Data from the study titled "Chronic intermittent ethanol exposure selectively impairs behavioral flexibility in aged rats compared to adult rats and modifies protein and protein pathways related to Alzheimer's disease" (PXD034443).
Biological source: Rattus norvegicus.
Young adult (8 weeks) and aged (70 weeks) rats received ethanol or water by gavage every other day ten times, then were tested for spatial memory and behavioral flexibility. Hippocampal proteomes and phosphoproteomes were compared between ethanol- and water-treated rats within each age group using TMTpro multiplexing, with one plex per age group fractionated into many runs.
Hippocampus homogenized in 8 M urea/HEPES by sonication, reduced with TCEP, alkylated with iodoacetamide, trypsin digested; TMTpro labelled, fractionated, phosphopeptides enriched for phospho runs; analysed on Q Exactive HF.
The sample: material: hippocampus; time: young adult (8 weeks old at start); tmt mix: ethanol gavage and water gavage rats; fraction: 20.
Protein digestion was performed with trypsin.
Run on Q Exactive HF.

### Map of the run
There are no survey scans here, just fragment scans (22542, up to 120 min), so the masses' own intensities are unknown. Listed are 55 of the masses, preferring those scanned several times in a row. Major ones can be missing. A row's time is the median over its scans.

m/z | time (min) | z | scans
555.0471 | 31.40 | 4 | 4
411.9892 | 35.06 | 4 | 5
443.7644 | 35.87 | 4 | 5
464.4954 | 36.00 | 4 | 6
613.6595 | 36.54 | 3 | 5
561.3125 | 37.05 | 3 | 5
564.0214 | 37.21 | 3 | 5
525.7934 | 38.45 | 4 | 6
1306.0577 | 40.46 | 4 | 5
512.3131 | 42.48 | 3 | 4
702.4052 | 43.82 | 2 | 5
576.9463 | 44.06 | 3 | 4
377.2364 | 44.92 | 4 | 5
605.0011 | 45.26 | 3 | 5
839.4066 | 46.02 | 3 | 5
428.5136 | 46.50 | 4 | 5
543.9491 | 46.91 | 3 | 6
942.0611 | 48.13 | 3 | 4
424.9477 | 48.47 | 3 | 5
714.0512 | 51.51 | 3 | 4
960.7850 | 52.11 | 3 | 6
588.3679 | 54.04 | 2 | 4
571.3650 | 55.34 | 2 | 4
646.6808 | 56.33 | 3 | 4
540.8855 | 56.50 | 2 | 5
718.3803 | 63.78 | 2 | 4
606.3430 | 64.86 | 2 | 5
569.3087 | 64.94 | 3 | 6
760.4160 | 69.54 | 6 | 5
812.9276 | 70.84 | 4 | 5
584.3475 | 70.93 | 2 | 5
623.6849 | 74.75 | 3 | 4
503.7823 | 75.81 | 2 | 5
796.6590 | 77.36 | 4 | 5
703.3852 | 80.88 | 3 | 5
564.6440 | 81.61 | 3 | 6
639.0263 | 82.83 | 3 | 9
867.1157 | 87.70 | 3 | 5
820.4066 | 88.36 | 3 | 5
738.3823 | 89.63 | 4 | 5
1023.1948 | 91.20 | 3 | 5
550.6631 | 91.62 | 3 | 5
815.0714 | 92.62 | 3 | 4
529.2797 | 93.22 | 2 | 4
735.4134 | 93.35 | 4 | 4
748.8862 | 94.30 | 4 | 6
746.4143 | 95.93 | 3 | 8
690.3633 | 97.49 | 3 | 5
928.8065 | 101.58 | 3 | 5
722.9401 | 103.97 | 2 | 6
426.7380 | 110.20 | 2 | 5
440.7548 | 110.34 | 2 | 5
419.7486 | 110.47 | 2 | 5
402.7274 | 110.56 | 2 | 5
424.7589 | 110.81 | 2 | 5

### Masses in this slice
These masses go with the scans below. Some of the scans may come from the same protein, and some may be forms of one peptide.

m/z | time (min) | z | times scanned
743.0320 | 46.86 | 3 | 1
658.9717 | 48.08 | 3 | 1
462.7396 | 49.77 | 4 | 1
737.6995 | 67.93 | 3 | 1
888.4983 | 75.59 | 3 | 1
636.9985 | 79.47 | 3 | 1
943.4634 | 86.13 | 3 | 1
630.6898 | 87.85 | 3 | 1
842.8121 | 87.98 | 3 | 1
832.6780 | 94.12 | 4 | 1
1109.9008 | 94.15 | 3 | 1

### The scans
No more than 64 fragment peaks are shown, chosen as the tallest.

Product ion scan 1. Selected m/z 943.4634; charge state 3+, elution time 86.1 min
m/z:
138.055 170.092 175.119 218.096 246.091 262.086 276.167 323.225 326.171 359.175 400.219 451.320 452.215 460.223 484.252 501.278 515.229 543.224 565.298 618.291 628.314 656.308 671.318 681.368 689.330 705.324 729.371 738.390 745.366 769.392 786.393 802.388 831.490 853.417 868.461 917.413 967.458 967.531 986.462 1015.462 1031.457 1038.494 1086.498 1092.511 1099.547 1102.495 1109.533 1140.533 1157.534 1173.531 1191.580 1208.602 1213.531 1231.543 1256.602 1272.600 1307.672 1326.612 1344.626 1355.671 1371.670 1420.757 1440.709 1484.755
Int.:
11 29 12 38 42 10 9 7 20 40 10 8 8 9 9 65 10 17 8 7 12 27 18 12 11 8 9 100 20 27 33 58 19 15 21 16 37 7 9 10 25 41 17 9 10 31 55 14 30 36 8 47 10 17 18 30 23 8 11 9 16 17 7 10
Peptide: unidentified

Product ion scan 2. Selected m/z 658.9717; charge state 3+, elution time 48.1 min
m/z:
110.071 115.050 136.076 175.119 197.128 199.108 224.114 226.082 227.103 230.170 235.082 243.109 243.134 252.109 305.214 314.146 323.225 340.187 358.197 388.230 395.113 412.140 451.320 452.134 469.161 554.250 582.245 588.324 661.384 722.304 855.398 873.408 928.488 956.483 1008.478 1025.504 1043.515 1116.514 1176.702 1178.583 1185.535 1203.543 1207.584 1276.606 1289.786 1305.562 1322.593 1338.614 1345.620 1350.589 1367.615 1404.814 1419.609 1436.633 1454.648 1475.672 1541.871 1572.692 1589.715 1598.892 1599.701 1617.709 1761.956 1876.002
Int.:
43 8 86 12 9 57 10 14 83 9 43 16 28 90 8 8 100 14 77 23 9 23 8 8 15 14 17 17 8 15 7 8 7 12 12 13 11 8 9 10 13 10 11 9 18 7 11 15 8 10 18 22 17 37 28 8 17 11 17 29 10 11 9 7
Peptide: (tmtpro)-NHC(cam)GIASYC(cam)SYPEI
Assignment confidence: good, 90%
Protein: Cathepsin S (Ctss, Q02765)
Assignments: imm. H 110.071; imm. Y 136.076; y2-H2O 243.134; whole tag 305.214; y3-H2O 340.187; y3 358.197; b8 1207.584; b9-NH3 1350.589; b9 1367.615; b10-H2O 1436.633; b10 1454.648; a11 1589.715; b11-H2O 1599.701; b11 1617.709

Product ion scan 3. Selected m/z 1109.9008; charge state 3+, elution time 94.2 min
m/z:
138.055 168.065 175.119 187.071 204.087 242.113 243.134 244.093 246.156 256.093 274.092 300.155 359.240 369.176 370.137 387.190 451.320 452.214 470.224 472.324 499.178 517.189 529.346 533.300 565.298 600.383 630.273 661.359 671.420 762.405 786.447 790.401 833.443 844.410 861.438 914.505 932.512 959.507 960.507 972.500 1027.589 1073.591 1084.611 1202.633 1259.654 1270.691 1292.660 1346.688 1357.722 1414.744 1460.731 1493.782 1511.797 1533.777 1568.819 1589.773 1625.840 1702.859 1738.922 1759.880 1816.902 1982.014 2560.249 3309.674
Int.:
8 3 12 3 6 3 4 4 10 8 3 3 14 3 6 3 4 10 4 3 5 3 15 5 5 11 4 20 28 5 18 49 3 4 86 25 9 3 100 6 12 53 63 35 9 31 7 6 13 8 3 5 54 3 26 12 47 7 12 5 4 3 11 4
Peptide: (tmtpro)-GGNQEAVIEGSGGELGGPGSWGLQDAAGLLAR
Assignment confidence: firm, 99%
Protein: Aspartate beta-hydroxylase domain containing 1 (Asphd1, D3ZWE1)
Assignments: y1 175.119; EG internal 187.071; PGS internal 242.113; IE internal 243.134; QD internal 244.093; y2 246.156; EAV internal 300.155; y3 359.240; IEGS internal 387.190; y4 472.324; y5 529.346; b3 533.300; y6 600.383; b4 661.359; y7 671.420; a5 762.405; y8 786.447; b5 790.401; a6 833.443; b6-NH3 844.410; b6 861.438; y9 914.505; a7 932.512; b7 960.507; y10 1027.589; b8 1073.591; y11 1084.611; b9 1202.633; b10 1259.654; y12 1270.691; b11 1346.688; y13 1357.722; y14 1414.744; b13 1460.731; y15-H2O 1493.782; y15 1511.797; y16 1568.819; b14 1589.773; y17 1625.840; b15 1702.859; y18 1738.922; b16 1759.880; b17 1816.902; y21 1982.014

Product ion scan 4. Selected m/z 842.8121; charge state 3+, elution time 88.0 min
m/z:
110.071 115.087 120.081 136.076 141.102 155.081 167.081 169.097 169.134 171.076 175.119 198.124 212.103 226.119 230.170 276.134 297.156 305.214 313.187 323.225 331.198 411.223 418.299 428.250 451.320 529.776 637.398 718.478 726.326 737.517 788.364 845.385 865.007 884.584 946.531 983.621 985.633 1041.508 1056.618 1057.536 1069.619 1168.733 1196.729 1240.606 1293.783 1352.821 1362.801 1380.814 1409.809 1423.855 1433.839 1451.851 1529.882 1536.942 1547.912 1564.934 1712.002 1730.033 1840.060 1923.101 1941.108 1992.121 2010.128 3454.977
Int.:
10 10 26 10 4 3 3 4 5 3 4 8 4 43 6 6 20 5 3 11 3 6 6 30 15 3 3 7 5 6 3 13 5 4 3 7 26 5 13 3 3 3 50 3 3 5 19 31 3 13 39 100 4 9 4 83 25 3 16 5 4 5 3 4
Peptide: (tmtpro)-K(tmtpro)FTPNPSAIFQTSAPQAL
Assignment confidence: firm, 99%
Protein: MAP6 domain containing 1 (Map6d1, A0ABK0L8G5)
Assignments: imm. F 120.081; AP-CO internal 141.102; AP internal 169.097; PQ-CO internal 198.124; PN internal 212.103; PQ internal 226.119; FQ internal 276.134; APQ internal 297.156; whole tag 305.214; y3-H2O 313.187; y3 331.198; y4-NH3 411.223; y4 428.250; b1 737.517; b2 884.584; b3 985.633; a5 1168.733; b5 1196.729; b6 1293.783; a7 1352.821; b7-H2O 1362.801; b7 1380.814; a8 1423.855; b8-H2O 1433.839; b8 1451.851; a9 1536.942; b9-NH3 1547.912; b9 1564.934; b10 1712.002; b11 1840.060; b12-H2O 1923.101; b12 1941.108; b13-H2O 2010.128

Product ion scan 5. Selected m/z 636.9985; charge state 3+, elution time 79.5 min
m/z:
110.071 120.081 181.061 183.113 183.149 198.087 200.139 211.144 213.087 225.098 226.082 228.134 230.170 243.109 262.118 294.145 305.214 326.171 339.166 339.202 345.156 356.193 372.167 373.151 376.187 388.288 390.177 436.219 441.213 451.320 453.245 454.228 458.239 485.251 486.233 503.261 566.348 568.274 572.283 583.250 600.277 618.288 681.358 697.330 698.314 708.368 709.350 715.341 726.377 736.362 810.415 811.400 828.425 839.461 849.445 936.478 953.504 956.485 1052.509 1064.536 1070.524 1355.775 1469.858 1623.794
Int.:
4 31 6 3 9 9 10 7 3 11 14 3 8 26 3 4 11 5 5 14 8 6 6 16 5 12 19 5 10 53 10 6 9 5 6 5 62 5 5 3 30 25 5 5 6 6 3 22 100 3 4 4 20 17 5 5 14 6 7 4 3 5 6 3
Peptide: QNFIDPLQNLC(cam)DK(tmtpro)
Assignment confidence: firm, 99%
Protein: Endophilin-A2 (Sh3gl1, O35964)
Assignments: imm. F 120.081; PL-CO internal 183.149; NL-CO internal 200.139; PL internal 211.144; DP internal 213.087; b2-H2O 225.098; b2-NH3 226.082; NL internal 228.134; b2 243.109; NF internal 262.118; whole tag 305.214; IDP internal 326.171; PLQ internal 339.202; LQN internal 356.193; b3-H2O 372.167; b3-NH3 373.151; FID internal 376.187; b3 390.177; y1 451.320; PLQN internal 453.245; DPLQ internal 454.228; b4-H2O 485.251; b4-NH3 486.233; b4 503.261; y2 566.348; b5-H2O 600.277; b5 618.288; b6-H2O 697.330; b6-NH3 698.314; y3-H2O 708.368; y3-NH3 709.350; b6 715.341; y3 726.377; b7-H2O 810.415; b7-NH3 811.400; b7 828.425; y4 839.461; y5-NH3 936.478; y5 953.504; b8 956.485; b9-H2O 1052.509; y6-NH3 1064.536; b9 1070.524

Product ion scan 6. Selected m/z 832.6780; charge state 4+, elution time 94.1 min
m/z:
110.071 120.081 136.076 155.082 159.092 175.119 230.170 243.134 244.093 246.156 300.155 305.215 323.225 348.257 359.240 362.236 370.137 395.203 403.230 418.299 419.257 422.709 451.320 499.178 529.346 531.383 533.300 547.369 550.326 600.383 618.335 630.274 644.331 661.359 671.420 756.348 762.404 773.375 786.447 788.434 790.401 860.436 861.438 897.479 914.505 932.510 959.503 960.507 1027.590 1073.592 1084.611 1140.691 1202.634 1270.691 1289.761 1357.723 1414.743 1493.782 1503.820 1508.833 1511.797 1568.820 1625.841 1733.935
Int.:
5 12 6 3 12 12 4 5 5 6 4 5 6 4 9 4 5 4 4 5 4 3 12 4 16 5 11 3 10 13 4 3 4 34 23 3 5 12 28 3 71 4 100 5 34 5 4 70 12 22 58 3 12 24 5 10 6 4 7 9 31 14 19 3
Same neutral mass as scan 3, at another charge and at about the same time. Recurring here: scan 3's y10, y11, y12, y13, y14, y15, y16 and y17.
Peptide: (tmtpro)-GGNQEAVIEGSGGELGGPGSWGLQDAAGLLAR
Assignment confidence: firm, 99%
Protein: Aspartate beta-hydroxylase domain containing 1 (Asphd1, D3ZWE1)
Assignments: GP internal 155.082; imm. W 159.092; y1 175.119; IE internal 243.134; QD internal 244.093; y2 246.156; EAV internal 300.155; whole tag 305.215; y3 359.240; b1 362.236; b2 419.257; y5 529.346; b3 533.300; y6 600.383; b4-NH3 644.331; b4 661.359; y7 671.420; a5 762.404; b5-NH3 773.375; y8 786.447; b5 790.401; b6 861.438; y9-NH3 897.479; y9 914.505; a7 932.510; b7 960.507; y10 1027.590; b8 1073.592; y11 1084.611; b9 1202.634; y12 1270.691; y13 1357.723; y14 1414.743; y15-H2O 1493.782; y15 1511.797; y16 1568.820; y17 1625.841

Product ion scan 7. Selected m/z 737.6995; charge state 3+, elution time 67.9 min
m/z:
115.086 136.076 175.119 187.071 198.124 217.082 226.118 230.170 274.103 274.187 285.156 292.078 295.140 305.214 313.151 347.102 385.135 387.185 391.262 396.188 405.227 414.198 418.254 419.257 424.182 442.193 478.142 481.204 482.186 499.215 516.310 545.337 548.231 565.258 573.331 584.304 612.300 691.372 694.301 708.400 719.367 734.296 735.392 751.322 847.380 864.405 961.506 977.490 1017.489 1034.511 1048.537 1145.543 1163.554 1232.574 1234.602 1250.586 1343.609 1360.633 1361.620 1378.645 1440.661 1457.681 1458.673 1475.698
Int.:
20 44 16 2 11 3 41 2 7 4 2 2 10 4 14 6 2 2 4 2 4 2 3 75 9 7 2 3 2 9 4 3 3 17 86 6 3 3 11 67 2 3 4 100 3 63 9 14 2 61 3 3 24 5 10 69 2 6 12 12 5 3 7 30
Peptide: (tmtpro)-NPGYPQSEGLLGEC(cam)MVR
Assignment confidence: firm, 99%
Protein: Endophilin-A2 (Sh3gl1, O35964)
Assignments: imm. Y 136.076; y1 175.119; EG internal 187.071; PQ-CO internal 198.124; SE internal 217.082; PQ internal 226.118; SEG internal 274.103; y2 274.187; C(cam)M internal 292.078; PQS-H2O internal 295.140; whole tag 305.214; PQS internal 313.151; GEC(cam) internal 347.102; SEGL internal 387.185; a1 391.262; y3 405.227; b1 419.257; PQSE internal 442.193; GEC(cam)M internal 478.142; PQSEG internal 499.215; b2 516.310; a3 545.337; y4-NH3 548.231; y4 565.258; b3 573.331; PQSEGL internal 612.300; y5 694.301; b4-NH3 719.367; y6-NH3 734.296; y6 751.322; y7-NH3 847.380; y7 864.405; b6 961.506; y8 977.490; y9-NH3 1017.489; y9 1034.511; b7 1048.537; y10-H2O 1145.543; y10 1163.554; y11-H2O 1232.574; b9 1234.602; y11 1250.586; y12-H2O 1360.633; y12-NH3 1361.620; y12 1378.645; y13-H2O 1457.681; y13-NH3 1458.673; y13 1475.698

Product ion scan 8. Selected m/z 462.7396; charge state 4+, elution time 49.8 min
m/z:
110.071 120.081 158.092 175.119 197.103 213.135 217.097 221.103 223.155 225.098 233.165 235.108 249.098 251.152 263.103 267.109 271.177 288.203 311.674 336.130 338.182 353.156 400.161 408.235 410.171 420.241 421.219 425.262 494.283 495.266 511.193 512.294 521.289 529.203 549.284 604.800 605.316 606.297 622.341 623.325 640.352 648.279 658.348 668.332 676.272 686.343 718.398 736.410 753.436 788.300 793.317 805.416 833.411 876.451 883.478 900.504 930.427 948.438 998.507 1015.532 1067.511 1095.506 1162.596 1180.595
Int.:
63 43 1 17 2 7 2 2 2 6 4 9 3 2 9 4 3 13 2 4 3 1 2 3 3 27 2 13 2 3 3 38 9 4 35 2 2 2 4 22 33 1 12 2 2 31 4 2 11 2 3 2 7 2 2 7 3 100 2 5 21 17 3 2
Peptide: (tmtpro)-DEHFDFIQSHIR
Assignment confidence: firm, 99%
Protein: Cytoplasmic dynein 1 light intermediate chain 1 (Dync1li1, Q9QXU8)
Assignments: imm. H 110.071; imm. F 120.081; y1-NH3 158.092; y1 175.119; SH-CO internal 197.103; y3++ 213.135; HI-CO internal 223.155; SH internal 225.098; FD-CO internal 235.108; EH-H2O internal 249.098; HI internal 251.152; FD internal 263.103; EH internal 267.109; y2-NH3 271.177; y2 288.203; y5-H2O++ 311.674; SHI internal 338.182; QSH internal 353.156; HFD internal 400.161; y3-NH3 408.235; FDF internal 410.171; b1 420.241; y3 425.262; y4-H2O 494.283; y4-NH3 495.266; y4 512.294; a2 521.289; EHFD internal 529.203; b2 549.284; b7++ 604.800; y5-H2O 622.341; y5-NH3 623.325; y5 640.352; a3 658.348; b3-H2O 668.332; b3 686.343; y6-NH3 736.410; y6 753.436; a4 805.416; b4 833.411; y7-NH3 883.478; y7 900.504; b5-H2O 930.427; b5 948.438; y8-NH3 998.507; y8 1015.532; a6 1067.511; b6 1095.506; y9 1162.596

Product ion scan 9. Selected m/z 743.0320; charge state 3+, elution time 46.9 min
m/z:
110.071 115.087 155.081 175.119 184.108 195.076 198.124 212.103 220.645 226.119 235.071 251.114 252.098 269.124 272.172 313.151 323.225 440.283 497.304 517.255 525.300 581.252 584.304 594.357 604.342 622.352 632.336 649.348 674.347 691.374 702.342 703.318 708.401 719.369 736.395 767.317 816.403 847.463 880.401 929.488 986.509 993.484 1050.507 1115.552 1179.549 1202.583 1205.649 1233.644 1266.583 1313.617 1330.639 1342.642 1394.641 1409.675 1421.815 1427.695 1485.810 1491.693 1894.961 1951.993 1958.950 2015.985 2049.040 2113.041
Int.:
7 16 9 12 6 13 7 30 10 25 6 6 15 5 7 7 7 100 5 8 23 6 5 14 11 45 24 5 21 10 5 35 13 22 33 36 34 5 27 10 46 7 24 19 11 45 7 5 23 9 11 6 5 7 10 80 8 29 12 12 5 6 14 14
Against scan 7, this peptide measures about 16.00 Da heavier. The peaks in common include that scan's y1. Moved by the same mass: scan 7's y4 to 581.252, y6 to 767.317, y7 to 880.401, y8 to 993.484, y9 to 1050.507.
Peptide: (tmtpro)-NPGYPQSEGLLGEC(cam)M(ox)VR
Assignment confidence: firm, 99%
Protein: Endophilin-A2 (Sh3gl1, O35964)
Assignments: y1 175.119; PQS internal 313.151; y4-CH4SO 517.255; y4 581.252; y6-CH4SO 703.318; a4 708.401; b4-NH3 719.369; b4 736.395; y6 767.317; y7-CH4SO 816.403; y7 880.401; y8-CH4SO 929.488; y9-CH4SO 986.509; y8 993.484; y9 1050.507; y10-CH4SO 1115.552; y10 1179.549; y11-CH4SO 1202.583; y11 1266.583; y12-CH4SO 1330.639; y12 1394.641; y13-CH4SO 1427.695; y13 1491.693

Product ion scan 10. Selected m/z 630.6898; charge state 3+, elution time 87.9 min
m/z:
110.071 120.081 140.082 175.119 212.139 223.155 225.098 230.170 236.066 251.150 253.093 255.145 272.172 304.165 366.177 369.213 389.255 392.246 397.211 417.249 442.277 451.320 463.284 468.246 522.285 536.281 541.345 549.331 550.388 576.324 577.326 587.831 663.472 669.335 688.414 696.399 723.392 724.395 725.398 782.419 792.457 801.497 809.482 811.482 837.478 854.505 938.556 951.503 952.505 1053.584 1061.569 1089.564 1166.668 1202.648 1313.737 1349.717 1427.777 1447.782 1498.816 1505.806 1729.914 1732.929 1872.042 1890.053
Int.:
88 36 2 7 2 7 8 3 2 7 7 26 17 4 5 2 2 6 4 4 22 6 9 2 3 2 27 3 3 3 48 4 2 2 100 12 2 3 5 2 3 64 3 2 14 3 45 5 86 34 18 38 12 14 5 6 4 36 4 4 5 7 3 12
Peptide: (tmtpro)-SANFLDHLFVGIPR
Assignment confidence: firm, 99%
Protein: T-cell immunomodulatory protein (Itfg1, Q8R4E1)
Assignments: imm. H 110.071; imm. F 120.081; y1 175.119; HL-CO internal 223.155; DH-CO internal 225.098; HL internal 251.150; DH internal 253.093; y2-NH3 255.145; y2 272.172; FVG internal 304.165; LDH internal 366.177; b1 392.246; LFVG internal 417.249; y4 442.277; b2 463.284; b7-H2O++ 536.281; y5 541.345; a3 549.331; b3 577.326; y6 688.414; a4 696.399; b4 724.395; y7 801.497; a5 809.482; b5 837.478; y8 938.556; b6 952.505; y9 1053.584; a7 1061.569; b7 1089.564; y10 1166.668; b8 1202.648; y11 1313.737; b9 1349.717; y12 1427.777; y13 1498.816; b11 1505.806; prec 1890.053

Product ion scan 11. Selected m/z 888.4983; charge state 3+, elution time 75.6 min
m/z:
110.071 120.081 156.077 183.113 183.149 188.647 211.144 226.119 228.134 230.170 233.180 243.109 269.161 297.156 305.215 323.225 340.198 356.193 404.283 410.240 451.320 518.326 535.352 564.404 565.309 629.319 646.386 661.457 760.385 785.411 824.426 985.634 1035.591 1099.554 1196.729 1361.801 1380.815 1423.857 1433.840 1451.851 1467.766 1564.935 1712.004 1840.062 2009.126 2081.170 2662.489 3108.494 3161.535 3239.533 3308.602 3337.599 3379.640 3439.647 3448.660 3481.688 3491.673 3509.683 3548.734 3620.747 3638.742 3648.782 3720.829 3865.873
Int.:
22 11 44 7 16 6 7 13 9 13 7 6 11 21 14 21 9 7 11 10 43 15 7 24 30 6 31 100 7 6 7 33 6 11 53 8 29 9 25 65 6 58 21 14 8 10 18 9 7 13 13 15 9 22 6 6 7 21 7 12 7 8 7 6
Against scan 4, this peptide measures about 137.06 Da heavier. The peaks in common include scan 4's b3, b5, b7, b8, b9, b10 and b11. Moved by the same mass: scan 4's y4 to 565.309 (y5 here).
Peptide: (tmtpro)-K(tmtpro)FTPNPSAIFQTSAPQALH
Assignment confidence: firm, 99%
Protein: MAP6 domain containing 1 (Map6d1, A0ABK0L8G5)
Assignments: imm. H 110.071; imm. F 120.081; y1 156.077; y4-NH3++ 226.119; y2 269.161; APQ internal 297.156; whole tag 305.215; y3 340.198; PQAL internal 410.240; y5 565.309; y8 824.426; b3 985.634; y10 1099.554; b5 1196.729; b7 1380.815; a8 1423.857; b8-H2O 1433.840; b8 1451.851; y14 1467.766; b9 1564.935; b10 1712.004; b11 1840.062; b14-H2O 2081.170

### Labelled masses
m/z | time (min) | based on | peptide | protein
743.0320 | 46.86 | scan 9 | (tmtpro)-NPGYPQSEGLLGEC(cam)M(ox)VR | Sh3gl1
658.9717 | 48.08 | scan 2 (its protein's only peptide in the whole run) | (tmtpro)-NHC(cam)GIASYC(cam)SYPEI | Ctss (rests on one peptide)
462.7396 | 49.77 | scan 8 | (tmtpro)-DEHFDFIQSHIR | Dync1li1
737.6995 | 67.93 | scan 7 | (tmtpro)-NPGYPQSEGLLGEC(cam)MVR | Sh3gl1
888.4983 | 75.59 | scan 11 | (tmtpro)-K(tmtpro)FTPNPSAIFQTSAPQALH | Map6d1
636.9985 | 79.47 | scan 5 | QNFIDPLQNLC(cam)DK(tmtpro) | Sh3gl1
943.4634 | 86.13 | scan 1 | unknown | -
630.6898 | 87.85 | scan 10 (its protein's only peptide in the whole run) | (tmtpro)-SANFLDHLFVGIPR | Itfg1 (rests on one peptide)
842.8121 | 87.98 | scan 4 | (tmtpro)-K(tmtpro)FTPNPSAIFQTSAPQAL | Map6d1
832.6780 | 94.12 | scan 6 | (tmtpro)-GGNQEAVIEGSGGELGGPGSWGLQDAAGLLAR | Asphd1
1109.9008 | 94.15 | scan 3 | (tmtpro)-GGNQEAVIEGSGGELGGPGSWGLQDAAGLLAR | Asphd1

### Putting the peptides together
- Scans 4 and 11: 2 peptides of MAP6 domain containing 1 (Map6d1, A0ABK0L8G5). These scans cover residues 172-190 of its 191 residues.
- Scans 5, 7 and 9: 2 peptides of Endophilin-A2 (Sh3gl1, O35964). These scans cover residues 83-99 and 137-149 of its 368 residues.